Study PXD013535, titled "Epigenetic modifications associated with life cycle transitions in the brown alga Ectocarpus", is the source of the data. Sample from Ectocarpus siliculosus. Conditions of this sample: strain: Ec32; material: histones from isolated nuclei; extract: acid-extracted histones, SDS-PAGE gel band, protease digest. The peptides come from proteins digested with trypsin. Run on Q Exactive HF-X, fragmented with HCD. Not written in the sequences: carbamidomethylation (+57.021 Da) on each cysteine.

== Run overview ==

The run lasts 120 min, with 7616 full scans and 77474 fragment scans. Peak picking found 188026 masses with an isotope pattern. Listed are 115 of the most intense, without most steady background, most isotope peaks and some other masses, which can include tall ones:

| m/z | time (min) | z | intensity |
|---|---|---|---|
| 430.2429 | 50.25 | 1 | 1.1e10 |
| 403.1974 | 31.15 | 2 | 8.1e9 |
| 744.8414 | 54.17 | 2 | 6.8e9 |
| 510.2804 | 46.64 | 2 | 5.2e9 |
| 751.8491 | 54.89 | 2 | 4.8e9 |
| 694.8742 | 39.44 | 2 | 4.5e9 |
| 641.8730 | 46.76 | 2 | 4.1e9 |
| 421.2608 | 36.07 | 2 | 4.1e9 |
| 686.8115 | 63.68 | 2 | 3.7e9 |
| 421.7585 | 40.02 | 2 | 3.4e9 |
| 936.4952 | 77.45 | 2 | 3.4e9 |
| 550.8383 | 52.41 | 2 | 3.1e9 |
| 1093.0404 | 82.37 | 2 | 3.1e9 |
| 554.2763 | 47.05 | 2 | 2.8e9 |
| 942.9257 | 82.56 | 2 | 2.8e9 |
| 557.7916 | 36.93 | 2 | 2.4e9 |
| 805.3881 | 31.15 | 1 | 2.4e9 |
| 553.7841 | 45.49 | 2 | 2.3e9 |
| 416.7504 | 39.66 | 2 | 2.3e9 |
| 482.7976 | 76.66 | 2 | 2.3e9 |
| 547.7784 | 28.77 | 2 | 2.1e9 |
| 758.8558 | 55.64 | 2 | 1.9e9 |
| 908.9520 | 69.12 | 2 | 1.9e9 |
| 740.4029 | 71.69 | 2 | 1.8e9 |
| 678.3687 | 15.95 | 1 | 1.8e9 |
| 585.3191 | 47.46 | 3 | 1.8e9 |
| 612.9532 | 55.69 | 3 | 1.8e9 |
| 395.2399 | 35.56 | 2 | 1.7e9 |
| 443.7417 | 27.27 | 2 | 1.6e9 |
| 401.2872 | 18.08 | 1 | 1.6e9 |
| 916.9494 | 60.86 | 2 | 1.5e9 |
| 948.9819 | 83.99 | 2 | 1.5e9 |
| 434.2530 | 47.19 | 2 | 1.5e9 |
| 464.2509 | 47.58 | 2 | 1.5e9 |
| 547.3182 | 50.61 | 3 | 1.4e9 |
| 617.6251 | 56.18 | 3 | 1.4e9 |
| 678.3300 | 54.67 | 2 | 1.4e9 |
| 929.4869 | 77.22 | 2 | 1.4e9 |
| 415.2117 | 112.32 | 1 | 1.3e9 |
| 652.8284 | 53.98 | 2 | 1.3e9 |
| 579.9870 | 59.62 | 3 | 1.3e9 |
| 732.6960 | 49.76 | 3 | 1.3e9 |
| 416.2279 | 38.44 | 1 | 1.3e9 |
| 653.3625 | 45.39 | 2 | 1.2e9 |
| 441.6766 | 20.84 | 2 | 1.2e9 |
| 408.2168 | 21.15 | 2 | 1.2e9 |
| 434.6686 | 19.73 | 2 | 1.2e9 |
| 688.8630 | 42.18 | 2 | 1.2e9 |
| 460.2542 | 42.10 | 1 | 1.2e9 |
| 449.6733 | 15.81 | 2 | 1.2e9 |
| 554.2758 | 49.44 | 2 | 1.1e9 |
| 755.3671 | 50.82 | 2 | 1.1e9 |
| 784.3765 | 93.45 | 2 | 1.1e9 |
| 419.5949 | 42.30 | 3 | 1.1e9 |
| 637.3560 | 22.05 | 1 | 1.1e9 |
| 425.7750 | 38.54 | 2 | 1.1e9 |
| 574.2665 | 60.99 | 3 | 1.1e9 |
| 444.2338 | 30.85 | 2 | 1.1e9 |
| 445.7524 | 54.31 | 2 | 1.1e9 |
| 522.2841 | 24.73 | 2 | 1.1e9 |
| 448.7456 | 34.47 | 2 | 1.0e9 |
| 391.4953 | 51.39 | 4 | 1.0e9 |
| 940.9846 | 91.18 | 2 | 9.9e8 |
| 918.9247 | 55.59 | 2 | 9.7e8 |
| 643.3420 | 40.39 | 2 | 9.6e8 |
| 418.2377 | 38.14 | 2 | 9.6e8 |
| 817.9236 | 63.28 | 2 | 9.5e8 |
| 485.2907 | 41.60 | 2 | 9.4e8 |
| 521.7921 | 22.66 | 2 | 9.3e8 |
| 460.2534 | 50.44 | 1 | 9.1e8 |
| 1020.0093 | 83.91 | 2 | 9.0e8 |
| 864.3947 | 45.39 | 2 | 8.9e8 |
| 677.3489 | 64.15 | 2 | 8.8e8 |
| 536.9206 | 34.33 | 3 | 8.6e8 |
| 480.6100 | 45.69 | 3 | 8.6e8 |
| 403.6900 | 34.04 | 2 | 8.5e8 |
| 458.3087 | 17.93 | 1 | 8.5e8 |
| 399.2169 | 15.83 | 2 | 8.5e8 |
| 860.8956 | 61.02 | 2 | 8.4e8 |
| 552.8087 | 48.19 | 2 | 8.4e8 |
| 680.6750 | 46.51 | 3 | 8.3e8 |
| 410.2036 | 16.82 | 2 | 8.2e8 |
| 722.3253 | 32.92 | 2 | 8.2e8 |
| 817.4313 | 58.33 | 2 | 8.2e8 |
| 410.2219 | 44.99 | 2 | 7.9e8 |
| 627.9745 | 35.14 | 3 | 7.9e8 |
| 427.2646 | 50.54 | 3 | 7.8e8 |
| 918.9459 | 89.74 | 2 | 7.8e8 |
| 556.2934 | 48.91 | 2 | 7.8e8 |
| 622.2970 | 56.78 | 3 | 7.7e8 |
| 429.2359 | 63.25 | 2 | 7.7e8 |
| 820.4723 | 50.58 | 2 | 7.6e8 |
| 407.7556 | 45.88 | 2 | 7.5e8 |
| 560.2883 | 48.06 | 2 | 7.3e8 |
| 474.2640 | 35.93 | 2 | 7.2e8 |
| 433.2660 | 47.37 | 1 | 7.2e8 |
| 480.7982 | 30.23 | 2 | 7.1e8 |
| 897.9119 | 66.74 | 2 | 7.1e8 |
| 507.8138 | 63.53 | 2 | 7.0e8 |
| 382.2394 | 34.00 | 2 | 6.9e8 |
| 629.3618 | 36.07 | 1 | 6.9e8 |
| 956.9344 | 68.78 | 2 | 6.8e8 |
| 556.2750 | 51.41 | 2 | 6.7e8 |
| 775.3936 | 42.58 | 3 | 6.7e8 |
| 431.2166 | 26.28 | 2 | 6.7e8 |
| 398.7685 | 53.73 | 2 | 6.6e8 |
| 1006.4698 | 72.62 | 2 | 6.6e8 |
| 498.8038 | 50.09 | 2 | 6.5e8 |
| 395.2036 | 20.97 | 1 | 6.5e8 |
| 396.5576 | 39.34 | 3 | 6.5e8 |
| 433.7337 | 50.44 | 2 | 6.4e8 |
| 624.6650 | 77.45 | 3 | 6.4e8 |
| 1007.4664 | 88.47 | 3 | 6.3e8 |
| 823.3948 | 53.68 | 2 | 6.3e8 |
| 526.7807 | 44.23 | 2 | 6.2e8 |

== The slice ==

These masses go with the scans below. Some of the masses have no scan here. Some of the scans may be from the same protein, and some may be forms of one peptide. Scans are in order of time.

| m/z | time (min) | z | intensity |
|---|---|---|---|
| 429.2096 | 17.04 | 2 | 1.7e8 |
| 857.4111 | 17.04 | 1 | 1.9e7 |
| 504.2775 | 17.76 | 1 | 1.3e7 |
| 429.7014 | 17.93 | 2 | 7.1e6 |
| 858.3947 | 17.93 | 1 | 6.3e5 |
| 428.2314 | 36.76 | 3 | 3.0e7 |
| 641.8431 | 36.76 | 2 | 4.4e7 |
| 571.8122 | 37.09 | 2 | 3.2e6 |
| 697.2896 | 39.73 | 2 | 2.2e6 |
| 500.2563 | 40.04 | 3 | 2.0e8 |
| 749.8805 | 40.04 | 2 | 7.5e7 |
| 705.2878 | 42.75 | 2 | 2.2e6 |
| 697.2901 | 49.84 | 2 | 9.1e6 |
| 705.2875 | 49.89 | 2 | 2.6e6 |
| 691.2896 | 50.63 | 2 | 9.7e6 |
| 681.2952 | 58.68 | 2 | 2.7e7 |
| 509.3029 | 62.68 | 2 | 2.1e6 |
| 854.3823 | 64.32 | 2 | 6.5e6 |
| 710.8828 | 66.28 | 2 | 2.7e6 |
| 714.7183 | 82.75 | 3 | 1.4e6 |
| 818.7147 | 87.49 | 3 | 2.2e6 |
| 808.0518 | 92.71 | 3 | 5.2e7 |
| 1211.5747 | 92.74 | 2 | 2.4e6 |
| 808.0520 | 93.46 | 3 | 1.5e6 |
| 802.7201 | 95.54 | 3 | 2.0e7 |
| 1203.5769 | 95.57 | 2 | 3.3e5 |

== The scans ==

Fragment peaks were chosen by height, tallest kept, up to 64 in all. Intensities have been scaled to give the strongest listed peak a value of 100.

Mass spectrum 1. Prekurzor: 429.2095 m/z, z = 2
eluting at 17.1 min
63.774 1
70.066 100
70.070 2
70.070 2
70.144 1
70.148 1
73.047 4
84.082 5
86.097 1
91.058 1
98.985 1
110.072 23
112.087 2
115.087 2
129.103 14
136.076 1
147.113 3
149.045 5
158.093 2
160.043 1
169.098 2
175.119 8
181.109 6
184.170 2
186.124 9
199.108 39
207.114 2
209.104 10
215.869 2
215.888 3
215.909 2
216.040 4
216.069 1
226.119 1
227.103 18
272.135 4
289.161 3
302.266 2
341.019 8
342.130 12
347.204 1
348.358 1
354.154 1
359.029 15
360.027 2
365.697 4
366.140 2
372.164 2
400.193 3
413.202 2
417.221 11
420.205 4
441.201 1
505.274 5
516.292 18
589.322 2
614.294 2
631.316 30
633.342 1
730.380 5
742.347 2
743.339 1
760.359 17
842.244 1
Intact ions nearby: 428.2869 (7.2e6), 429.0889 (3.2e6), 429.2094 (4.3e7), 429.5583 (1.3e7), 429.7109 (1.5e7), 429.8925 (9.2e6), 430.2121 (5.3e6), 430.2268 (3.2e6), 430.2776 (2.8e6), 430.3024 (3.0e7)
Peak labels: 70.07 = imm(P), 112.09 = imm(R-NH3), 158.09 = y1-NH3, 175.12 = y1, 199.11 = a2, 227.10 = b2, 272.14 = y2-NH3, 289.16 = y2, 342.13 = b3, 400.19 = y3-NH3, 413.20 = a4, 417.22 = y3, 420.21 = p-H2O²⁺, 441.20 = b4, 516.29 = y4, 614.29 = y5-NH3, 631.32 = y5, 742.35 = y6-H2O, 743.34 = y6-NH3, 760.36 = y6
Best match: PEDVQNR, 0.99
Protein: Ribulose bisphosphate carboxylase large chain (rbcL, D1J7D6)

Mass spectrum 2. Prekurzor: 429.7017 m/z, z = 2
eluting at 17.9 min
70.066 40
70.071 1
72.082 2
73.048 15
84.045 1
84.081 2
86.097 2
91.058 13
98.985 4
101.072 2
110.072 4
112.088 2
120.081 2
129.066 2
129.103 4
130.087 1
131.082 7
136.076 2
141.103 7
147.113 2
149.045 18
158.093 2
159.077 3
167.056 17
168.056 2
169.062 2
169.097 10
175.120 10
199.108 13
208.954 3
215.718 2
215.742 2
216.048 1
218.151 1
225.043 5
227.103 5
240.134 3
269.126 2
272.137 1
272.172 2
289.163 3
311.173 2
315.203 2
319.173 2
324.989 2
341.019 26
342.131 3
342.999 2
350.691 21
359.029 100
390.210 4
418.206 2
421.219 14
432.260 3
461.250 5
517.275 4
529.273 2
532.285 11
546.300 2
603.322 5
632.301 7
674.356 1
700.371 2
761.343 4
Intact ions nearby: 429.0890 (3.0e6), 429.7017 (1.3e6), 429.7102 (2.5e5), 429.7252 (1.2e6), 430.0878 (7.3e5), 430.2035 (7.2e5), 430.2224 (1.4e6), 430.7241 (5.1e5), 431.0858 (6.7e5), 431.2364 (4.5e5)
Relative to scan 1, the neutral mass is about 0.98 Da heavier. Recurring here: scan 1's b2, b3, y1 and y2. Shifted by that mass: scan 1's y3 to 418.21, y4 to 517.28, y5 to 632.30, y6 to 761.34.
Peak labels: 70.07 = imm(P), 72.08 = imm(V), 84.05 = imm(E-H2O), 112.09 = imm(R-NH3), 158.09 = y1-NH3, 175.12 = y1, 199.11 = a2, 227.10 = b2, 272.14 = y2-NH3, 289.16 = y2, 342.13 = b3, 418.21 = y3, 517.28 = y4, 632.30 = y5, 761.34 = y6
Best match: PEDVQ[Deamidated]NR, 0.95
Protein: Ribulose bisphosphate carboxylase large chain (rbcL, D1J7D6)

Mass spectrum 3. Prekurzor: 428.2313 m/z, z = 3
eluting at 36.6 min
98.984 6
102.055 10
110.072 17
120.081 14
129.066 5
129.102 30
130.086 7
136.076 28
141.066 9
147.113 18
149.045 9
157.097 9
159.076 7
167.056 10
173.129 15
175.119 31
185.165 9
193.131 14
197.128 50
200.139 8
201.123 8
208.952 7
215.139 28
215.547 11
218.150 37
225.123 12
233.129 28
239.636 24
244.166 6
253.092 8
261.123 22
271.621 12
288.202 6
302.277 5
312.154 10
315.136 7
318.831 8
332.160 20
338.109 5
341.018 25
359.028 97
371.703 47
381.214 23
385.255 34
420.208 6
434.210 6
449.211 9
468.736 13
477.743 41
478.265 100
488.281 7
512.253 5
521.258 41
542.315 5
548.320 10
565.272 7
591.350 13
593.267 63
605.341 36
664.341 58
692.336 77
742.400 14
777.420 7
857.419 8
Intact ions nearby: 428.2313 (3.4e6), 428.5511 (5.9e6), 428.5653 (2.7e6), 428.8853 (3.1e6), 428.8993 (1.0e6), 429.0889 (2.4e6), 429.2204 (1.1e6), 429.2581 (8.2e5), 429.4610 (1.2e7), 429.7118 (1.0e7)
Peak labels: 102.06 = imm(E), 129.10 = y1-H2O, 130.09 = y1-NH3, 136.08 = imm(Y), 147.11 = y1, 200.14 = y2-H2O, 201.12 = y2-NH3, 218.15 = y2, 239.64 = y4²⁺, 332.16 = internal PYA, 381.21 = y3, 449.21 = b3, 478.27 = y4, 565.27 = a5, 591.35 = y5, 593.27 = b5, 664.34 = a6, 692.34 = b6
Best match: RYESGVIPYAK, 0.99
Protein: Ribulose bisphosphate carboxylase large chain (rbcL, D1J7D6)

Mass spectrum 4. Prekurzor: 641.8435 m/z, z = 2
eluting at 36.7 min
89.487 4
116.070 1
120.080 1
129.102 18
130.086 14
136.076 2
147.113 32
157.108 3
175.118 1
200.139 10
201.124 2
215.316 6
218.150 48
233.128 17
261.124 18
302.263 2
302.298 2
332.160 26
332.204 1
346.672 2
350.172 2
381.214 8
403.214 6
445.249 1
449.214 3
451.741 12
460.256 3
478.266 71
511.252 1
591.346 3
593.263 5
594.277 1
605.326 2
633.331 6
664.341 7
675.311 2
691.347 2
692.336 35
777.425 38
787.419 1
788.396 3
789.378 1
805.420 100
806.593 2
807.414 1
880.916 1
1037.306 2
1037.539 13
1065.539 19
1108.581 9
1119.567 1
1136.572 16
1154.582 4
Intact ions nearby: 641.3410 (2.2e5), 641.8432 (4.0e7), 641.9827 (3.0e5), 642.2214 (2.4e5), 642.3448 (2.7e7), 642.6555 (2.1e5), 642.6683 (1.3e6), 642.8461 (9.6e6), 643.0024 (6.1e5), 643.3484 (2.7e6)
Same neutral mass as scan 3, in a different charge state and at about the same time. Recurring here: that scan's b3, b5, b6, y1, y2, y3, y4 and y5.
Peak labels: 129.10 = y1-H2O, 130.09 = y1-NH3, 136.08 = imm(Y), 147.11 = y1, 200.14 = y2-H2O, 201.12 = y2-NH3, 218.15 = y2, 233.13 = internal PY-CO, 261.12 = internal PY, 332.16 = internal PYA, 346.67 = b6²⁺, 381.21 = y3, 403.21 = b7²⁺, 449.21 = b3, 451.74 = b8²⁺, 460.26 = y4-H2O, 478.27 = y4, 591.35 = y5, 593.26 = b5, 633.33 = p-NH3²⁺, 664.34 = a6, 675.31 = b6-NH3, 692.34 = b6, 777.43 = a7, 788.40 = b7-NH3, 805.42 = b7, 1037.54 = a9, 1065.54 = b9, 1108.58 = a10, 1136.57 = b10
Best match: RYESGVIPYAK, 0.99
Protein: Ribulose bisphosphate carboxylase large chain (rbcL, D1J7D6)

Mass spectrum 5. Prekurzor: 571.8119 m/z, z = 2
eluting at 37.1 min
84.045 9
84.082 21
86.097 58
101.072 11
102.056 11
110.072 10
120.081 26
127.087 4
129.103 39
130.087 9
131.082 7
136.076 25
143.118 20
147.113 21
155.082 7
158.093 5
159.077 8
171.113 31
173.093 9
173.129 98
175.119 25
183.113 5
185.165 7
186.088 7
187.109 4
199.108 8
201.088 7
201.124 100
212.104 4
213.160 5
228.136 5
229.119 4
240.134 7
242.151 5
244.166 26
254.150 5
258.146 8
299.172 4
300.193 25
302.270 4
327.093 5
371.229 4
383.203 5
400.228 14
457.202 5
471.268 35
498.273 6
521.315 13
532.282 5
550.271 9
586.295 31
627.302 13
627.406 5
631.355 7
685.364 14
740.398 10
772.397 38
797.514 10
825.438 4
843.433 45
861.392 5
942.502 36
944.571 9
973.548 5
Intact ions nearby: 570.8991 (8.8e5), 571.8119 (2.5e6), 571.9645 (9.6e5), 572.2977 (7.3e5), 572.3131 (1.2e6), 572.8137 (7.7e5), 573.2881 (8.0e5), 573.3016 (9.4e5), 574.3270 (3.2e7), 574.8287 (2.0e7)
Peak labels: 127.09 = internal PG-CO, 131.08 = internal AS-CO, 143.12 = internal VA-CO, 155.08 = internal PG, 158.09 = y1-NH3, 159.08 = internal AS, 171.11 = internal VA, 173.13 = a2, 175.12 = y1, 183.11 = b2-H2O, 187.11 = internal SV, 201.12 = b2, 240.13 = internal VAS-H2O, 258.15 = internal VAS, 300.19 = b3, 371.23 = b4, 383.20 = y4-NH3, 400.23 = y4, 471.27 = y5, 586.30 = y6, 685.36 = y7, 772.40 = y8, 843.43 = y9, 942.50 = y10
Best match: TVVASVDAPGAR, 0.99
Protein: Eukaryotic translation initiation factor 2A (EIF2A, D8LC24)

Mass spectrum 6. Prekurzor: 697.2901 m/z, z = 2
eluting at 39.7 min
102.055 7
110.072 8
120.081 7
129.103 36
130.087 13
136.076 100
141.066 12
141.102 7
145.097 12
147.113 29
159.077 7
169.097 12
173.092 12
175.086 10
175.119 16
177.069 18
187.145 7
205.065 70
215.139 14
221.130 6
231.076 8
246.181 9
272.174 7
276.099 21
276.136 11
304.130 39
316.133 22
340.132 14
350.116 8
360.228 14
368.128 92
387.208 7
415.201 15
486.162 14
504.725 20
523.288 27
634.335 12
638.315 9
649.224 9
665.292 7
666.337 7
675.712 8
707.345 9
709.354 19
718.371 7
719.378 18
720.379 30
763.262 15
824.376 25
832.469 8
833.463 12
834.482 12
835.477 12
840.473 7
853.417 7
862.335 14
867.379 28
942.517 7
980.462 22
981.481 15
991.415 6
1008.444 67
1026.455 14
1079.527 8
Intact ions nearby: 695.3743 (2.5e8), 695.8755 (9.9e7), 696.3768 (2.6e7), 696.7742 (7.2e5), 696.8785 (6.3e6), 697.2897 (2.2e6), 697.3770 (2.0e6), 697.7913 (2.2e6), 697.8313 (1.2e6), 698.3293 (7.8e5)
Peak labels: 129.10 = y1-H2O, 130.09 = y1-NH3, 136.08 = imm(Y), 141.07 = b2-CH4SO, 147.11 = y1, 177.07 = a2, 205.07 = b2, 246.18 = y2, 304.13 = b3-CH4SO, 340.13 = a3, 350.12 = b3-H2O, 360.23 = y3, 368.13 = b3, 504.73 = y8-H2O²⁺, 523.29 = y4, 638.32 = y5, 665.29 = p-CH4SO²⁺, 709.35 = y6, 824.38 = y7, 1008.44 = y8-H2O, 1026.46 = y8
Best match: M[Oxidation]GYW[Oxidation]DADYNVK, 0.90
Protein: Ribulose bisphosphate carboxylase large chain (rbcL, D1J7D6)

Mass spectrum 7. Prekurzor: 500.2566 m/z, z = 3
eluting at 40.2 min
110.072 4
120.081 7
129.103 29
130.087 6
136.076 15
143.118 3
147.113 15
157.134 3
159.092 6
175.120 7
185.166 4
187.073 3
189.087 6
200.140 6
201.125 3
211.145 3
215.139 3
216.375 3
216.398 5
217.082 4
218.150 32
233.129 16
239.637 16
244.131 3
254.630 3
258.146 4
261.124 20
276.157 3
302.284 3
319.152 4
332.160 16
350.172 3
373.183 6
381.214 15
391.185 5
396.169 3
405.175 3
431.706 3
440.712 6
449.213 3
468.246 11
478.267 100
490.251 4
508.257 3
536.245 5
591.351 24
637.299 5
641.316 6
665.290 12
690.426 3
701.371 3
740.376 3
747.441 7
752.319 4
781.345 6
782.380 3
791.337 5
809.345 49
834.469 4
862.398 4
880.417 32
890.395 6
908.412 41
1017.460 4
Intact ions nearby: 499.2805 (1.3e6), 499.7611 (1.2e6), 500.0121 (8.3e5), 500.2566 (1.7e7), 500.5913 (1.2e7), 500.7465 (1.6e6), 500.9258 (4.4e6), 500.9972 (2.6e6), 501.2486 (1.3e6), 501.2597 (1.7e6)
Relative to scan 4, the neutral mass is about 216.08 Da heavier. Recurring here: that scan's y1, y2, y3, y4 and y5. Shifted by that mass: that scan's b3 to 665.29 (b5 here), b5 to 809.35 (b7 here), b6 to 908.41 (b8 here).
Peak labels: 129.10 = y1-H2O, 130.09 = y1-NH3, 136.08 = imm(Y), 147.11 = y1, 189.09 = a2, 200.14 = y2-H2O, 201.13 = y2-NH3, 211.15 = internal IP, 217.08 = b2, 218.15 = y2, 233.13 = internal PY-CO, 239.64 = y4²⁺, 244.13 = internal SGV, 261.12 = internal PY, 332.16 = internal PYA, 373.18 = b3, 381.21 = y3, 396.17 = b7-H2O²⁺, 405.18 = b7²⁺, 449.21 = internal ERY, 478.27 = y4, 536.25 = b4, 591.35 = y5, 637.30 = a5, 641.32 = b11²⁺, 665.29 = b5, 690.43 = y6, 747.44 = y7, 752.32 = b6, 781.35 = a7, 791.34 = b7-H2O, 809.35 = b7, 834.47 = y8, 880.42 = a8, 890.40 = b8-H2O, 908.41 = b8
Best match: SERYESGVIPYAK, 0.99
Protein: Ribulose bisphosphate carboxylase large chain (rbcL, D1J7D6)

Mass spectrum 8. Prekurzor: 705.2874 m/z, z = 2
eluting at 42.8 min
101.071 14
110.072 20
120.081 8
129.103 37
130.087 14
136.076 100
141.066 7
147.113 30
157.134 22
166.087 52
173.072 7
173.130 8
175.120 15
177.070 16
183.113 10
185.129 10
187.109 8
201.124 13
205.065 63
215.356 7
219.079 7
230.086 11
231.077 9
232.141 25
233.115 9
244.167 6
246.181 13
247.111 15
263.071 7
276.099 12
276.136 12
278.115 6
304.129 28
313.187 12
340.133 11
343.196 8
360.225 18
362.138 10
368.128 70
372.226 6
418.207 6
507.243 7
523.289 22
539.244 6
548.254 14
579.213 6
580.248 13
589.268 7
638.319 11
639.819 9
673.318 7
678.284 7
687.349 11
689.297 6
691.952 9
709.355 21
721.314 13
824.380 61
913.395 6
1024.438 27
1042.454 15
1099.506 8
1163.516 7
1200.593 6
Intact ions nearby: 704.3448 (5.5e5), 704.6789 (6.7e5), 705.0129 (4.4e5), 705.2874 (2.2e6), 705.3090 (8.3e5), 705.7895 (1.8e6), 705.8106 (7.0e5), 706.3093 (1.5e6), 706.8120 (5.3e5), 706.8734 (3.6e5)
Against scan 6, the neutral mass is about 15.99 Da heavier. The peaks in common include that scan's b3, y1, y2, y3, y4, y5, y6 and y7. Moved by the same mass: that scan's y8 to 1042.45.
Peak labels: 129.10 = y1-H2O, 130.09 = y1-NH3, 136.08 = imm(Y), 141.07 = b2-CH4SO, 147.11 = y1, 177.07 = a2, 205.07 = b2, 246.18 = y2, 278.12 = internal YN, 304.13 = b3-CH4SO, 340.13 = a3, 343.20 = y3-NH3, 360.23 = y3, 368.13 = b3, 523.29 = y4, 638.32 = y5, 709.36 = y6, 824.38 = y7, 1024.44 = y8-H2O, 1042.45 = y8
Best match: M[Oxidation]GYW[Dioxidation]DADYNVK, 0.90
Protein: Ribulose bisphosphate carboxylase large chain (rbcL, D1J7D6)

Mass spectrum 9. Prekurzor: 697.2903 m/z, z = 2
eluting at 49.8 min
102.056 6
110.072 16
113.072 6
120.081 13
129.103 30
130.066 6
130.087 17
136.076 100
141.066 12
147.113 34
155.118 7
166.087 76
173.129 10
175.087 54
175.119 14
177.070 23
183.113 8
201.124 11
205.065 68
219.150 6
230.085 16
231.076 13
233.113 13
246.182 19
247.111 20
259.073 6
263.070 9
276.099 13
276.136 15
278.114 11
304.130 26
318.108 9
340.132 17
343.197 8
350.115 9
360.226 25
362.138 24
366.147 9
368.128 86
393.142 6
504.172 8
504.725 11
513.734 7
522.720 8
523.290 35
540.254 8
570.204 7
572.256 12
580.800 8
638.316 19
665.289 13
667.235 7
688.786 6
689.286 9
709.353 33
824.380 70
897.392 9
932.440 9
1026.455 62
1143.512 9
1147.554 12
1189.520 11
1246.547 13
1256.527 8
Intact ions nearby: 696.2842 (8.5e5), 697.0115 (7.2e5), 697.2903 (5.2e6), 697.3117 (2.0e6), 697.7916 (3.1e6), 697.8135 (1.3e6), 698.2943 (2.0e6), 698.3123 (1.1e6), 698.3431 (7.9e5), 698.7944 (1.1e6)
The same precursor as scan 6, but 10 min later. Shared peaks include that scan's y1, y2, y3, y4, y5, y6, y7 and y8.
Peak labels: 129.10 = y1-H2O, 130.09 = y1-NH3, 136.08 = imm(Y), 141.07 = b2-CH4SO, 147.11 = y1, 177.07 = a2, 205.07 = b2, 246.18 = y2, 278.11 = internal YN, 304.13 = b3-CH4SO, 318.11 = internal W[Oxidation]D, 340.13 = a3, 343.20 = y3-NH3, 350.12 = b3-H2O, 360.23 = y3, 366.15 = internal YW[Oxidation], 368.13 = b3, 393.14 = internal DYN, 504.17 = internal W[Oxidation]DAD, 504.73 = y8-H2O²⁺, 513.73 = y8²⁺, 523.29 = y4, 570.20 = b4, 638.32 = y5, 665.29 = p-CH4SO²⁺, 709.35 = y6, 824.38 = y7, 1026.46 = y8, 1189.52 = y9, 1246.55 = y10
Best match: M[Oxidation]GYW[Oxidation]DADYNVK, 0.90
Protein: Ribulose bisphosphate carboxylase large chain (rbcL, D1J7D6)

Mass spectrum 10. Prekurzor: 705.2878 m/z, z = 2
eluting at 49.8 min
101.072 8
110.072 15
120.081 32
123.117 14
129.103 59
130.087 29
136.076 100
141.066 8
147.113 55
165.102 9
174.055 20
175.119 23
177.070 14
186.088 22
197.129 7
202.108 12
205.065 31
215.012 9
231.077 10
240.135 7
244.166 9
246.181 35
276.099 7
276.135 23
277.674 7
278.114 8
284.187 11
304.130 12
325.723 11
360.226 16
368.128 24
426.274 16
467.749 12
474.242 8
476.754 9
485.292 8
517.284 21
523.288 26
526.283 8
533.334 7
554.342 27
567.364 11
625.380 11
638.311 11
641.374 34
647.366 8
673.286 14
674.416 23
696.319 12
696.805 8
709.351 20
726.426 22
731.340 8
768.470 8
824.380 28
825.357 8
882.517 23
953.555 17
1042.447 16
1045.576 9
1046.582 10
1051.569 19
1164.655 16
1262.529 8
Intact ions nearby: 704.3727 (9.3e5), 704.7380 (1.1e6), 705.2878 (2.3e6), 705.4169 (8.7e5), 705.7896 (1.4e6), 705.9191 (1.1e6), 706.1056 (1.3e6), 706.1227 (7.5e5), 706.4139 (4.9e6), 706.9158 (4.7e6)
The same precursor as scan 8, but 7 min later. Shared peaks include that scan's y1, y2, y3, y4, y5, y6, y7 and y8.
Peak labels: 129.10 = y1-H2O, 130.09 = y1-NH3, 136.08 = imm(Y), 141.07 = b2-CH4SO, 147.11 = y1, 177.07 = a2, 205.07 = b2, 246.18 = y2, 304.13 = b3-CH4SO, 360.23 = y3, 368.13 = b3, 523.29 = y4, 638.31 = y5, 673.29 = p-CH4SO²⁺, 709.35 = y6, 824.38 = y7, 1042.45 = y8, 1262.53 = y10
Best match: M[Oxidation]GYW[Dioxidation]DADYNVK, 0.90
Protein: Ribulose bisphosphate carboxylase large chain (rbcL, D1J7D6)

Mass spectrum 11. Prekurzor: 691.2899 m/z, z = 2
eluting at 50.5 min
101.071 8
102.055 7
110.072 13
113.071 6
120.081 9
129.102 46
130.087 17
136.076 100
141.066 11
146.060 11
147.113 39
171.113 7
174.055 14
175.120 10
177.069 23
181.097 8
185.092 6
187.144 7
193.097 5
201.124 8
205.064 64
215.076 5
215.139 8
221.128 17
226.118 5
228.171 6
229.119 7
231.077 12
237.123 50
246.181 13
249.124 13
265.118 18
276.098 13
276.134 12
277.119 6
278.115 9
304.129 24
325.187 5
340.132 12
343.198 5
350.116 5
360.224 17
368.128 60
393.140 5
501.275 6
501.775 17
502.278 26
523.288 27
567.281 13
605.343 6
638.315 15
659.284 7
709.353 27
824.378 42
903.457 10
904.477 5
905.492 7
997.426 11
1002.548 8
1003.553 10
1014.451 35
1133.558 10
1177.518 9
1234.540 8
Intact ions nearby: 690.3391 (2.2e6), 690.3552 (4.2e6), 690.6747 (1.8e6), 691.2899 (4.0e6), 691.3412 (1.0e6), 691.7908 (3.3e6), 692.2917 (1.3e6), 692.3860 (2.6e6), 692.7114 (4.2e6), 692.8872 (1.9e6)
Relative to scan 6, the neutral mass is about 12.00 Da lighter. Shared peaks include that scan's b3, y1, y2, y3, y4, y5, y6 and y7. Moved by the same mass: that scan's y8 to 1014.45.
Peak labels: 129.10 = y1-H2O, 130.09 = y1-NH3, 136.08 = imm(Y), 141.07 = b2-CH4SO, 147.11 = y1, 177.07 = a2, 205.06 = b2, 228.17 = y2-H2O, 246.18 = y2, 278.12 = internal YN, 304.13 = b3-CH4SO, 340.13 = a3, 343.20 = y3-NH3, 350.12 = b3-H2O, 360.22 = y3, 368.13 = b3, 393.14 = internal DYN, 523.29 = y4, 638.32 = y5, 709.35 = y6, 824.38 = y7, 997.43 = y8-NH3, 1014.45 = y8, 1177.52 = y9, 1234.54 = y10
Best match: M[Oxidation]GYW[Trp->Kynurenin]DADYNVK, 0.90
Protein: Ribulose bisphosphate carboxylase large chain (rbcL, D1J7D6)

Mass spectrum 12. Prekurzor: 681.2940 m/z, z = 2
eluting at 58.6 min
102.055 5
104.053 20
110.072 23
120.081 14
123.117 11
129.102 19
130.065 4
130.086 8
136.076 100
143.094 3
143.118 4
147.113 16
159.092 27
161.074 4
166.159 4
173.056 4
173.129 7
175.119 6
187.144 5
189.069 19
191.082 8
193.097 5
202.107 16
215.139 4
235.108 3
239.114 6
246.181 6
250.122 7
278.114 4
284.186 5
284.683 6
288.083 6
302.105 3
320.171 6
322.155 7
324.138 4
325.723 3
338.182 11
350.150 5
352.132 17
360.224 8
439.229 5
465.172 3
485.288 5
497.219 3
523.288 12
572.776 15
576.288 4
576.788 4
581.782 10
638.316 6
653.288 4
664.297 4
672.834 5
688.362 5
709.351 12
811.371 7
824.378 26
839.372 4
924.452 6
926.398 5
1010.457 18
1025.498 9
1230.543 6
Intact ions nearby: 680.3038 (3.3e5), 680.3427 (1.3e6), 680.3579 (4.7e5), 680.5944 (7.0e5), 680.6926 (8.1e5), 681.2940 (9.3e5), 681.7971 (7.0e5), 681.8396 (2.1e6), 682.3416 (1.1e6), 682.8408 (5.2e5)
Against scan 6, this peptide measures about 31.99 Da lighter. Shared peaks include that scan's y1, y2, y3, y4, y5, y6 and y7.
Peak labels: 104.05 = imm(M), 129.10 = y1-H2O, 130.09 = y1-NH3, 136.08 = imm(Y), 147.11 = y1, 159.09 = imm(W), 161.07 = a2, 189.07 = b2, 246.18 = y2, 278.11 = internal YN, 322.16 = internal YW-CO, 324.14 = a3, 350.15 = internal YW, 352.13 = b3, 360.22 = y3, 497.22 = y8-NH3²⁺, 523.29 = y4, 638.32 = y5, 709.35 = y6, 824.38 = y7, 1010.46 = y8, 1230.54 = y10
Best match: MGYWDADYNVK, 0.99
Protein: Ribulose bisphosphate carboxylase large chain (rbcL, D1J7D6)

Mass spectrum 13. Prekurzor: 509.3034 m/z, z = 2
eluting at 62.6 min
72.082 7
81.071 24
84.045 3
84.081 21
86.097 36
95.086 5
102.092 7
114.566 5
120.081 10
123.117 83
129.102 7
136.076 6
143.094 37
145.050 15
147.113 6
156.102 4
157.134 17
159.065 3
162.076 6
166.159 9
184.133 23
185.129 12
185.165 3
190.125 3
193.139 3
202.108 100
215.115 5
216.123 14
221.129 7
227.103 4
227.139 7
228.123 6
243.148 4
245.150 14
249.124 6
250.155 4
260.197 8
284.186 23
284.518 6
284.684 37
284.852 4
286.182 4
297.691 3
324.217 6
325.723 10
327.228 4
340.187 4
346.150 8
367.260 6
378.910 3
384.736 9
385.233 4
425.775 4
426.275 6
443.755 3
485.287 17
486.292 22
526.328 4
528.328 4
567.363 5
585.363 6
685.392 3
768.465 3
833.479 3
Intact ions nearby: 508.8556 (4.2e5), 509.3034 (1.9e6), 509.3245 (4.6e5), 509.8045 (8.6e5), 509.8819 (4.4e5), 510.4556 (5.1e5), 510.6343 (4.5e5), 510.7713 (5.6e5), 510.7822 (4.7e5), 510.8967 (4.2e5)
Peak labels: 72.08 = imm(V), 84.05 = imm(E-H2O), 84.08 = imm(K-NH3), 86.10 = imm(L/I), 120.08 = imm(F), 129.10 = y1-H2O, 147.11 = y1, 157.13 = a2, 185.13 = b2, 260.20 = y2, 443.76 = y8-H2O²⁺, 486.29 = y4, 585.36 = y5, 833.48 = y7
Best match: LATFVPELK, 0.98
Protein: Eukaryotic translation initiation factor 2A (EIF2A, D8LC24)

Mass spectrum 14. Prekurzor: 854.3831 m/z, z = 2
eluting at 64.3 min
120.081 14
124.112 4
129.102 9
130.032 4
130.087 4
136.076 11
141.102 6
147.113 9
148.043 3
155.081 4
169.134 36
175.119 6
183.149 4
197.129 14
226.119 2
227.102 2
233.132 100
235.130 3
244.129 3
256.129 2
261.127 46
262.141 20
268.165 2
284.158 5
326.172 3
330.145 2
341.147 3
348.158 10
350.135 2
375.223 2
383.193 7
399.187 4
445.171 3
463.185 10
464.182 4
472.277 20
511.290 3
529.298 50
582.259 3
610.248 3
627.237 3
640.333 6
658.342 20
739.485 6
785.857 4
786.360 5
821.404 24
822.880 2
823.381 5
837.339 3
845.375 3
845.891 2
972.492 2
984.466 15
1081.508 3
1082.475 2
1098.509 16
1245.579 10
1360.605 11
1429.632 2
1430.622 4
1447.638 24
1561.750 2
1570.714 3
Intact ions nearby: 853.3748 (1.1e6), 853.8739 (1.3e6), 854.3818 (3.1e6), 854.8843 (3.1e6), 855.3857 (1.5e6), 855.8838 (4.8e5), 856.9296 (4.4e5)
Peak labels: none
Best match: no peptide assigned

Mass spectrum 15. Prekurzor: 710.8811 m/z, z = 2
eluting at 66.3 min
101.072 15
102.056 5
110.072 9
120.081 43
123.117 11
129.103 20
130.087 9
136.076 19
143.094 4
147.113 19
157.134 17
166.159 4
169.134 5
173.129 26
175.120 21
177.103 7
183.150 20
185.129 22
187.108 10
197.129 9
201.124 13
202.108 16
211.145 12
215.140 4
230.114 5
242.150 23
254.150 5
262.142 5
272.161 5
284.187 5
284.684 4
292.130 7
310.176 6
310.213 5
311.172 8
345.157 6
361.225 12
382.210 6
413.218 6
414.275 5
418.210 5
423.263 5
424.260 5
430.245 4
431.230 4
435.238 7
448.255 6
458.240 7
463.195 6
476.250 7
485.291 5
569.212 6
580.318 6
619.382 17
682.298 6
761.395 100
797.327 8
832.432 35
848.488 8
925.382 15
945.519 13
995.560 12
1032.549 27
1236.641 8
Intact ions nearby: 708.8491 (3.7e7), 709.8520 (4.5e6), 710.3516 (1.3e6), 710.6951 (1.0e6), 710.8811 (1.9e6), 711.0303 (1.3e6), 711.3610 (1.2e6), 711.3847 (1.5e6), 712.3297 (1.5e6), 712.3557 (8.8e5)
Peak labels: 120.08 = imm(F), 136.08 = imm(Y), 157.13 = a2, 173.13 = internal SL-CO, 175.12 = y1, 185.13 = b2, 201.12 = internal SL, 230.11 = internal GTA, 242.15 = b3, 254.15 = internal SLA-H2O, 272.16 = internal SLA, 292.13 = internal GFS, 418.21 = y3-NH3, 435.24 = y3, 448.26 = a5, 458.24 = b5-H2O, 476.25 = b5, 761.40 = y7, 832.43 = y8, 945.52 = y9, 1032.55 = y10, 1236.64 = y12
Best match: LAGFSLAPGTAPYR, 0.99
Protein: Eukaryotic translation initiation factor 2A (EIF2A, D8LC24)

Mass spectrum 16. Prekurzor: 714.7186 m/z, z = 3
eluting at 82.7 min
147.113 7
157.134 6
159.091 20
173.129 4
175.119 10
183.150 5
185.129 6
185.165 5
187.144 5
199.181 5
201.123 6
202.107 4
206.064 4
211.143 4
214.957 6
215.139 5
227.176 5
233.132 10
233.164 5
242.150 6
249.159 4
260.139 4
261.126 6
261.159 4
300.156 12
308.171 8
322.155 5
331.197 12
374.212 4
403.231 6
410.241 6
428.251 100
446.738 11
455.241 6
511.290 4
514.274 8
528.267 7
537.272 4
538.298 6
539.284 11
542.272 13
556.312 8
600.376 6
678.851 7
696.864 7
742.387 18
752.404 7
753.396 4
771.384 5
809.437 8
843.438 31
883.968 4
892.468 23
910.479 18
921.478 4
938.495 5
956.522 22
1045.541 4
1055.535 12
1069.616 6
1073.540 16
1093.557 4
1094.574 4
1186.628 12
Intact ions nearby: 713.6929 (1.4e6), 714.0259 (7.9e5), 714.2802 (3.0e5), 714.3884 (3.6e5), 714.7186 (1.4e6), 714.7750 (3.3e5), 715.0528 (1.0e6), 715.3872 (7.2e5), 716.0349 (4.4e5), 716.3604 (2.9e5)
Peak labels: 147.11 = y1, 159.09 = imm(W), 183.15 = internal PL-CO, 187.14 = internal LT-CO, 199.18 = internal LL-CO, 211.14 = internal PL, 215.14 = internal LT, 227.18 = internal LL, 308.17 = b3, 331.20 = y3, 410.24 = y4-H2O, 428.25 = y4, 446.74 = b9-H2O²⁺, 455.24 = b4, 514.27 = a5, 528.27 = b10-H2O²⁺, 537.27 = b10²⁺, 538.30 = y5-H2O, 539.28 = y5-NH3, 542.27 = b5, 556.31 = y5, 742.39 = y6, 752.40 = b7, 809.44 = b8, 843.44 = y7, 892.47 = b9-H2O, 910.48 = b9, 956.52 = y8, 1045.54 = a10, 1055.54 = b10-H2O, 1069.62 = y9, 1073.54 = b10, 1186.63 = b11
Best match: AVHFSPLGTYLLTWQPPSK, 0.99
Protein: Eukaryotic translation initiation factor 2A (EIF2A, D8LC24)

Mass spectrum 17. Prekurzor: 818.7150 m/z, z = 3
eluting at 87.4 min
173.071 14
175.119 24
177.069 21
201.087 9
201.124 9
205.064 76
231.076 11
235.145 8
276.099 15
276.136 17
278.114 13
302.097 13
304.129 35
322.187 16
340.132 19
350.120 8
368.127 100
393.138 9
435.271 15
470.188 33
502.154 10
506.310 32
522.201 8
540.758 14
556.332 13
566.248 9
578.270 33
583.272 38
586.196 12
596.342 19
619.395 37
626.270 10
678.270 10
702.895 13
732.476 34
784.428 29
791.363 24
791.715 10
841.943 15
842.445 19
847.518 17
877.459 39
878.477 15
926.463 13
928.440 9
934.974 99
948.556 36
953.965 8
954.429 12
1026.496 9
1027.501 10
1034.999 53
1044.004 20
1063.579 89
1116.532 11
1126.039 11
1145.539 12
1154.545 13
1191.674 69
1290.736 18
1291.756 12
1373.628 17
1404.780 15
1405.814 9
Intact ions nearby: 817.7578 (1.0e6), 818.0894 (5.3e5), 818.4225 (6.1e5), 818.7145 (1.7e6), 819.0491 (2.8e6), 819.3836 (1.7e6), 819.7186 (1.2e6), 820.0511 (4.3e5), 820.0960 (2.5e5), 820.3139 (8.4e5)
Relative to scan 10, the neutral mass is about 1044.56 Da heavier. The peaks in common include that scan's b2 and b3. Moved by the same mass: that scan's y1 to 1191.67 (y10 here), y2 to 1290.74 (y11 here), y3 to 1404.78 (y12 here).
Peak labels: 175.12 = y1, 177.07 = a2, 205.06 = b2, 278.11 = internal YN, 302.10 = internal DAD, 304.13 = b3-CH4SO, 322.19 = y2, 340.13 = a3, 350.12 = b3-H2O, 368.13 = b3, 393.14 = internal DYN, 435.27 = y3, 506.31 = y4, 522.20 = b4-CH4SO, 586.20 = b4, 596.34 = y10²⁺, 619.40 = y5, 702.90 = y12²⁺, 732.48 = y6, 784.43 = y13²⁺, 841.94 = y14²⁺, 842.45 = y14²⁺ isotope, 877.46 = y15²⁺, 926.46 = y16-NH3²⁺, 934.97 = y16²⁺, 948.56 = y8, 1035.00 = y17-H2O²⁺, 1044.00 = y17²⁺, 1063.58 = y9, 1116.53 = y18-H2O²⁺, 1145.54 = y19-NH3²⁺, 1191.67 = y10, 1290.74 = y11, 1404.78 = y12
Best match: M[Oxidation]GYW[Dioxidation]DADYNVKDTDILALFR, 0.90
Protein: Ribulose bisphosphate carboxylase large chain (rbcL, D1J7D6)

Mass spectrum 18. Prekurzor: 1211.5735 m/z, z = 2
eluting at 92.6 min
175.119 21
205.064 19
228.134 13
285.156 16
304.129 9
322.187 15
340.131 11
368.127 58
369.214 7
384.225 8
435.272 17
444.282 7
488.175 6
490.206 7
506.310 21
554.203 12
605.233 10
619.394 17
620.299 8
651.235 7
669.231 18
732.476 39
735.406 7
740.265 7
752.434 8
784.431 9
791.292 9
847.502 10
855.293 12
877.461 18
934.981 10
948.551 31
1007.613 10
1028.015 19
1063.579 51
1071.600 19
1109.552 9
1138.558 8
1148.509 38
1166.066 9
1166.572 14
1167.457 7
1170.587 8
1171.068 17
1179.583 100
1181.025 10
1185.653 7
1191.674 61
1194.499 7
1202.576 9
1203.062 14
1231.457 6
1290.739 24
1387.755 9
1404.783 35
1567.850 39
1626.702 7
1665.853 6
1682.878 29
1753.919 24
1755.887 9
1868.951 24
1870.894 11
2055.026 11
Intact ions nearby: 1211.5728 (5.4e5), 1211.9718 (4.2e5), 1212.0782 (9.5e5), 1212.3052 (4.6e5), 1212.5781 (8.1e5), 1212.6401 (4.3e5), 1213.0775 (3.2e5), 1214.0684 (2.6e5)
Compared with scan 17, the neutral mass is about 31.99 Da lighter. Shared peaks include scan 17's y8, y9, y10, y11, y12, y13²⁺, y15²⁺ and y16²⁺. Moved by the same mass, divided by the ion's charge: scan 17's b4 to 554.20, y17²⁺ to 1028.02.
Peak labels: 175.12 = y1, 205.06 = b2, 304.13 = b3-CH4SO, 322.19 = y2, 340.13 = a3, 368.13 = b3, 435.27 = y3, 488.18 = internal WDAD, 490.21 = b4-CH4SO, 506.31 = y4, 554.20 = b4, 605.23 = b5-CH4SO, 619.39 = y5, 669.23 = b5, 732.48 = y6, 740.27 = b6, 784.43 = y13²⁺, 847.50 = y7, 855.29 = b7, 877.46 = y15²⁺, 934.98 = y16²⁺, 948.55 = y8, 1028.02 = y17²⁺, 1063.58 = y9, 1109.55 = y18²⁺, 1191.67 = y10, 1202.58 = p-H2O²⁺, 1203.06 = p-NH3²⁺, 1231.46 = b10, 1290.74 = y11, 1387.76 = y12-NH3, 1404.78 = y12, 1567.85 = y13, 1665.85 = y14-NH3, 1682.88 = y14, 1753.92 = y15, 1868.95 = y16, 2055.03 = y17
Best match: M[Oxidation]GYWDADYNVKDTDILALFR, 0.99
Protein: Ribulose bisphosphate carboxylase large chain (rbcL, D1J7D6)
Another precursor seems to contribute: NLGVPSALPGQAAGGLSGLGAAGAGGFQANPQLLAQVM[Oxidation]R, 3+, precursor 1211.64. Ions: 228.13 = b2, 285.16 = b3, 384.23 = b4, 752.43 = b8, 1071.60 = y9

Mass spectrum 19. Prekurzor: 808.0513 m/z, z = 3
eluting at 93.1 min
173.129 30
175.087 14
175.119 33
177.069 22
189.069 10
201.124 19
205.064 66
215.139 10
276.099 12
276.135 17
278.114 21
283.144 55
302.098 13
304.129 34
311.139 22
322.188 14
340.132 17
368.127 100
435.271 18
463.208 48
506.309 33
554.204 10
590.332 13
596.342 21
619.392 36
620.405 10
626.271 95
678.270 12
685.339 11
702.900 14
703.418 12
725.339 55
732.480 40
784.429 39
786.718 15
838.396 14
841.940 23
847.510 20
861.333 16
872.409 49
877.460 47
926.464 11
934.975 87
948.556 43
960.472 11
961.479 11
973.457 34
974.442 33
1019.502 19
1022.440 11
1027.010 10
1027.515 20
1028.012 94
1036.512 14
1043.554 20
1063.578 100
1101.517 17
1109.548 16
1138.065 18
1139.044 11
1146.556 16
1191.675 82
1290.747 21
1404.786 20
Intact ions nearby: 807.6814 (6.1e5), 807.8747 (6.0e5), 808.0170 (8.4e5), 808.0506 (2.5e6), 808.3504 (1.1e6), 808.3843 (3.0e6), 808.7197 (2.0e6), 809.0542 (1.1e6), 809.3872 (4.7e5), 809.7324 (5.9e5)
Same neutral mass as scan 18, at another charge and at about the same time. Recurring here: scan 18's y10, y11, y12, y13²⁺, y15²⁺, y16²⁺, y17²⁺ and y18²⁺.
Peak labels: 175.12 = y1, 177.07 = a2, 205.06 = b2, 278.11 = internal YN, 302.10 = internal DAD, 304.13 = b3-CH4SO, 322.19 = y2, 340.13 = a3, 368.13 = b3, 435.27 = y3, 506.31 = y4, 554.20 = b4, 596.34 = y10²⁺, 619.39 = y5, 702.90 = y12²⁺, 732.48 = y6, 784.43 = y13²⁺, 786.72 = p-CH4SO³⁺, 841.94 = y14²⁺, 847.51 = y7, 877.46 = y15²⁺, 926.46 = y16-NH3²⁺, 934.98 = y16²⁺, 948.56 = y8, 1019.50 = y17-NH3²⁺, 1028.01 = y17²⁺, 1063.58 = y9, 1109.55 = y18²⁺, 1138.07 = y19²⁺, 1191.68 = y10, 1290.75 = y11, 1404.79 = y12
Best match: M[Oxidation]GYWDADYNVKDTDILALFR, 0.99
Protein: Ribulose bisphosphate carboxylase large chain (rbcL, D1J7D6)

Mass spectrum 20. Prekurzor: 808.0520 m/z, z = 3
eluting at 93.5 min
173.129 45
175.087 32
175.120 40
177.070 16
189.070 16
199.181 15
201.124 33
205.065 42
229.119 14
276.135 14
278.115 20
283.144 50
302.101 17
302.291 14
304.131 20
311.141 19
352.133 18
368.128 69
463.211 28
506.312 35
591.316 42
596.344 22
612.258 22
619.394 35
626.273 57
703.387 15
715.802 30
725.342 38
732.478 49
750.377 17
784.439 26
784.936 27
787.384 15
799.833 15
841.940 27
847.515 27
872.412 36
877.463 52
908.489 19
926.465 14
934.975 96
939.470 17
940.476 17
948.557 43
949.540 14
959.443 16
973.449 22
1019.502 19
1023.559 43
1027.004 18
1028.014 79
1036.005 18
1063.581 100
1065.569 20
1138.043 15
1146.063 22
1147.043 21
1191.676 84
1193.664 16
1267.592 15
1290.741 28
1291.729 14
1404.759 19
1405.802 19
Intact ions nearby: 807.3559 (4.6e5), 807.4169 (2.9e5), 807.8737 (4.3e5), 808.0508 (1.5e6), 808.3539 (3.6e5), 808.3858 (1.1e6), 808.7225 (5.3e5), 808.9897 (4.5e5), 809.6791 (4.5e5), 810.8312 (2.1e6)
Same neutral mass as scan 18, in a different charge state. Shared peaks include that scan's y8, y9, y10, y11, y13²⁺, y15²⁺, y16²⁺ and y17²⁺.
Peak labels: 175.12 = y1, 177.07 = a2, 201.12 = internal DI-CO, 205.07 = b2, 229.12 = internal DI, 278.12 = internal YN, 302.10 = internal DAD, 304.13 = b3-CH4SO, 368.13 = b3, 506.31 = y4, 596.34 = y10²⁺, 619.39 = y5, 732.48 = y6, 784.44 = y13²⁺, 784.94 = y13²⁺ isotope, 841.94 = y14²⁺, 847.52 = y7, 877.46 = y15²⁺, 926.47 = y16-NH3²⁺, 934.98 = y16²⁺, 948.56 = y8, 1019.50 = y17-NH3²⁺, 1028.01 = y17²⁺, 1063.58 = y9, 1138.04 = y19²⁺, 1191.68 = y10, 1290.74 = y11
Best match: M[Oxidation]GYWDADYNVKDTDILALFR, 0.99
Protein: Ribulose bisphosphate carboxylase large chain (rbcL, D1J7D6)

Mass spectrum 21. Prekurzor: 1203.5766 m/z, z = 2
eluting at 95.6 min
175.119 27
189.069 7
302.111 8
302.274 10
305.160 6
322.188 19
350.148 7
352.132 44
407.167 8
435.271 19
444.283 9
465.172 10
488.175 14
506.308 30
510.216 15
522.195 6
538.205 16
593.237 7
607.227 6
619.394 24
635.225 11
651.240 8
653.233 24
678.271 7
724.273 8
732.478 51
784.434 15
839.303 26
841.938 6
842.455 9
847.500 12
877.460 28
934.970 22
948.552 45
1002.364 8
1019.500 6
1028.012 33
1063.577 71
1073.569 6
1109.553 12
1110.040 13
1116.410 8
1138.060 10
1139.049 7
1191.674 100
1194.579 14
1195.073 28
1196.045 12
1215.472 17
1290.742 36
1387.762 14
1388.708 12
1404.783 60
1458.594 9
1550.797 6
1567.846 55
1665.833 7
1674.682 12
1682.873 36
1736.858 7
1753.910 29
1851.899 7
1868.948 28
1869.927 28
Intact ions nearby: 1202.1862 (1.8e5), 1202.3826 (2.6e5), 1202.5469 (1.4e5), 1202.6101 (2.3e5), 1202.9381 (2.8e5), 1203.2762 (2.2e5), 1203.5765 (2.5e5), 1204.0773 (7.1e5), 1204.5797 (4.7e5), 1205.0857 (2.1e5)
Relative to scan 19, this peptide measures about 15.99 Da lighter. Shared peaks include scan 19's y12, y13²⁺, y14²⁺, y15²⁺, y16²⁺, y17²⁺, y18²⁺ and y19²⁺. Shifted by that mass: that scan's b2 to 189.07, b3 to 352.13, b4 to 538.21.
Peak labels: 175.12 = y1, 189.07 = b2, 302.11 = internal WD, 305.16 = y2-NH3, 322.19 = y2, 350.15 = internal YW, 352.13 = b3, 435.27 = y3, 488.18 = internal WDAD, 506.31 = y4, 510.22 = a4, 522.20 = internal GYWD, 538.21 = b4, 619.39 = y5, 635.23 = b5-H2O, 653.23 = b5, 724.27 = b6, 732.48 = y6, 784.43 = y13²⁺, 839.30 = b7, 841.94 = y14²⁺, 847.50 = y7, 877.46 = y15²⁺, 934.97 = y16²⁺, 948.55 = y8, 1002.36 = b8, 1019.50 = y17-NH3²⁺, 1028.01 = y17²⁺, 1063.58 = y9, 1109.55 = y18²⁺, 1116.41 = b9, 1138.06 = y19²⁺, 1191.67 = y10, 1194.58 = p-H2O²⁺, 1195.07 = p-NH3²⁺, 1215.47 = b10, 1290.74 = y11, 1387.76 = y12-NH3, 1404.78 = y12, 1458.59 = b12, 1567.85 = y13, 1665.83 = y14-NH3, 1674.68 = b14, 1682.87 = y14, 1753.91 = y15, 1851.90 = y16-NH3, 1868.95 = y16
Best match: MGYWDADYNVKDTDILALFR, 0.99
Protein: Ribulose bisphosphate carboxylase large chain (rbcL, D1J7D6)

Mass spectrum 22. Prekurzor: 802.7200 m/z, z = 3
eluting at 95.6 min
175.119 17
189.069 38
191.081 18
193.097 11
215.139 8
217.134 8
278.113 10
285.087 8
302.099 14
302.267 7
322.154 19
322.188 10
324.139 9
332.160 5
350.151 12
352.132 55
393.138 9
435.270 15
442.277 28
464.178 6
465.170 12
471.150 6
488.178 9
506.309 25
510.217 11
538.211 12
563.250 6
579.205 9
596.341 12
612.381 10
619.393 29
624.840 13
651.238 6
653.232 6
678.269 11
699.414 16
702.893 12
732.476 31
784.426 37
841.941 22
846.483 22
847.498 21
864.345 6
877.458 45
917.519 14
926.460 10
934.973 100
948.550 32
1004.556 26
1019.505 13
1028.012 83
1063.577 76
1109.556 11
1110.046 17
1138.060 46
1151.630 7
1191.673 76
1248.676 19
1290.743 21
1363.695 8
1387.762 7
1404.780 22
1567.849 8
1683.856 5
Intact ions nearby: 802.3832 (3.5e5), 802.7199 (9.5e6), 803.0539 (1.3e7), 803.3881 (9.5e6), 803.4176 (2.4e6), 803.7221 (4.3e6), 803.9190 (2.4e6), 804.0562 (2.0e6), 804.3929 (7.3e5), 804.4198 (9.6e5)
Same neutral mass as scan 21, in a different charge state and at about the same time. Recurring here: scan 21's y12, y13, y13²⁺, y14²⁺, y15²⁺, y16²⁺, y17²⁺ and y19²⁺.
Peak labels: 175.12 = y1, 189.07 = b2, 278.11 = internal YN, 302.10 = internal DAD, 322.15 = internal YW-CO, 322.19 = y2, 324.14 = a3, 350.15 = internal YW, 352.13 = b3, 393.14 = internal DYN, 435.27 = y3, 464.18 = internal ADYN, 488.18 = internal WDAD, 506.31 = y4, 510.22 = a4, 538.21 = b4, 596.34 = y10²⁺, 619.39 = y5, 653.23 = b5, 702.89 = y12²⁺, 732.48 = y6, 784.43 = y13²⁺, 841.94 = y14²⁺, 847.50 = y7, 877.46 = y15²⁺, 926.46 = y16-NH3²⁺, 934.97 = y16²⁺, 948.55 = y8, 1019.51 = y17-NH3²⁺, 1028.01 = y17²⁺, 1063.58 = y9, 1138.06 = y19²⁺, 1191.67 = y10, 1290.74 = y11, 1387.76 = y12-NH3, 1404.78 = y12, 1567.85 = y13
Best match: MGYWDADYNVKDTDILALFR, 0.99
Protein: Ribulose bisphosphate carboxylase large chain (rbcL, D1J7D6)
Another precursor seems to contribute: EIDPFSAFSGIPGIR, 2+, precursor 803.42. Ions: 442.28 = y4, 612.38 = y6, 699.41 = y7, 846.48 = y8, 917.52 = y9, 1004.56 = y10, 1248.68 = y12, 1363.70 = y13

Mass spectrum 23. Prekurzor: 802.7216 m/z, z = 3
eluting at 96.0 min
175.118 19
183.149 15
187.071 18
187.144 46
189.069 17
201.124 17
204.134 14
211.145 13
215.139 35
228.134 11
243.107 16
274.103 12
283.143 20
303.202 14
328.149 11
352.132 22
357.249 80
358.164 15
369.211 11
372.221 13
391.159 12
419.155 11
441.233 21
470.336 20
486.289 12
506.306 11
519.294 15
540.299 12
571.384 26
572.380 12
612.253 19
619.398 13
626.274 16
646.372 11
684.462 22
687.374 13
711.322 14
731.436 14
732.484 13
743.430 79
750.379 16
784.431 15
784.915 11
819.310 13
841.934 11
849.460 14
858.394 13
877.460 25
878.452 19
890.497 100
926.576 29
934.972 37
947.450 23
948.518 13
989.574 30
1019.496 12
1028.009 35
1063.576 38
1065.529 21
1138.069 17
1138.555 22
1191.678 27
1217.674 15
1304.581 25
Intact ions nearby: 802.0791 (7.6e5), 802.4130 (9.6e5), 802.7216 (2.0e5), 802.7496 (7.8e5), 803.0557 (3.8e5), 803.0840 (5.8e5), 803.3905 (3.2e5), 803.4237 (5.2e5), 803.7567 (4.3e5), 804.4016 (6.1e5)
The same neutral mass as scan 21, at another charge and at about the same time. Shared peaks include that scan's y9, y10, y13²⁺, y14²⁺, y15²⁺, y16²⁺, y17²⁺ and y19²⁺.
Peak labels: 175.12 = y1, 189.07 = b2, 352.13 = b3, 506.31 = y4, 619.40 = y5, 732.48 = y6, 784.43 = y13²⁺, 841.93 = y14²⁺, 877.46 = y15²⁺, 934.97 = y16²⁺, 1019.50 = y17-NH3²⁺, 1028.01 = y17²⁺, 1063.58 = y9, 1138.07 = y19²⁺, 1191.68 = y10
Best match: MGYWDADYNVKDTDILALFR, 0.99
Protein: Ribulose bisphosphate carboxylase large chain (rbcL, D1J7D6)
Another precursor seems to contribute: TLTAVQDAM[Oxidation]LEDLVFPTEIVGK, 3+, precursor 802.75. Ions: 204.13 = y2, 215.14 = b2, 303.20 = y3, 486.29 = b5, 646.37 = y6, 743.43 = y7, 890.50 = y8, 947.45 = b9, 1217.67 = y11

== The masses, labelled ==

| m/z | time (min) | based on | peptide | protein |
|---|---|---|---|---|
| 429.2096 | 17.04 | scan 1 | PEDVQNR | rbcL |
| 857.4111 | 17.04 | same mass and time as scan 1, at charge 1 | PEDVQNR | rbcL |
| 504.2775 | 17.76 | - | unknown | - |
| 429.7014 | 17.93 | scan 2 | PEDVQ[Deamidated]NR | rbcL |
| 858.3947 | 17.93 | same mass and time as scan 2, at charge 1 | PEDVQ[Deamidated]NR | rbcL |
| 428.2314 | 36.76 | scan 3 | RYESGVIPYAK | rbcL |
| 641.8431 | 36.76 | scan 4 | RYESGVIPYAK | rbcL |
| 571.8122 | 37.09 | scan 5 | TVVASVDAPGAR | EIF2A |
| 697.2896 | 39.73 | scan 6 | M[Oxidation]GYW[Oxidation]DADYNVK | rbcL |
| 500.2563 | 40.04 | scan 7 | SERYESGVIPYAK | rbcL |
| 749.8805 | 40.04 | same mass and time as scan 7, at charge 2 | SERYESGVIPYAK | rbcL |
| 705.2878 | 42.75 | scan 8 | M[Oxidation]GYW[Dioxidation]DADYNVK | rbcL |
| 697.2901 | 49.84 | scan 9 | M[Oxidation]GYW[Oxidation]DADYNVK | rbcL |
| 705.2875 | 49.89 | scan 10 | M[Oxidation]GYW[Dioxidation]DADYNVK | rbcL |
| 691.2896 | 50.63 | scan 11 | M[Oxidation]GYW[Trp->Kynurenin]DADYNVK | rbcL |
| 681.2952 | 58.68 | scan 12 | MGYWDADYNVK | rbcL |
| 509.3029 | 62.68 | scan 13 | LATFVPELK | EIF2A |
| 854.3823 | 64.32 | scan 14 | unknown | - |
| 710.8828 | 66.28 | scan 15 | LAGFSLAPGTAPYR | EIF2A |
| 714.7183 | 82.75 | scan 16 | AVHFSPLGTYLLTWQPPSK | EIF2A |
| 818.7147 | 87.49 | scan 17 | M[Oxidation]GYW[Dioxidation]DADYNVKDTDILALFR | rbcL |
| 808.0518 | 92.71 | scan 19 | M[Oxidation]GYWDADYNVKDTDILALFR | rbcL |
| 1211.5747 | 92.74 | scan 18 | M[Oxidation]GYWDADYNVKDTDILALFR | rbcL |
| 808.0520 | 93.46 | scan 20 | M[Oxidation]GYWDADYNVKDTDILALFR | rbcL |
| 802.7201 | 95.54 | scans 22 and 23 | MGYWDADYNVKDTDILALFR | rbcL |
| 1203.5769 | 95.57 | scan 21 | MGYWDADYNVKDTDILALFR | rbcL |

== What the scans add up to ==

- Scans 1, 2, 3, 4, 6, 7, 8, 9, 10, 11, 12, 17, 18, 19, 20, 21, 22 and 23: 5 peptides of Ribulose bisphosphate carboxylase large chain (rbcL, D1J7D6). These scans cover residues 2-8 and 13-45 of its 488 residues.
- Scans 5, 13, 15 and 16: 4 peptides of Eukaryotic translation initiation factor 2A (EIF2A, D8LC24). These scans cover residues 88-118 and 194-216 of its 635 residues.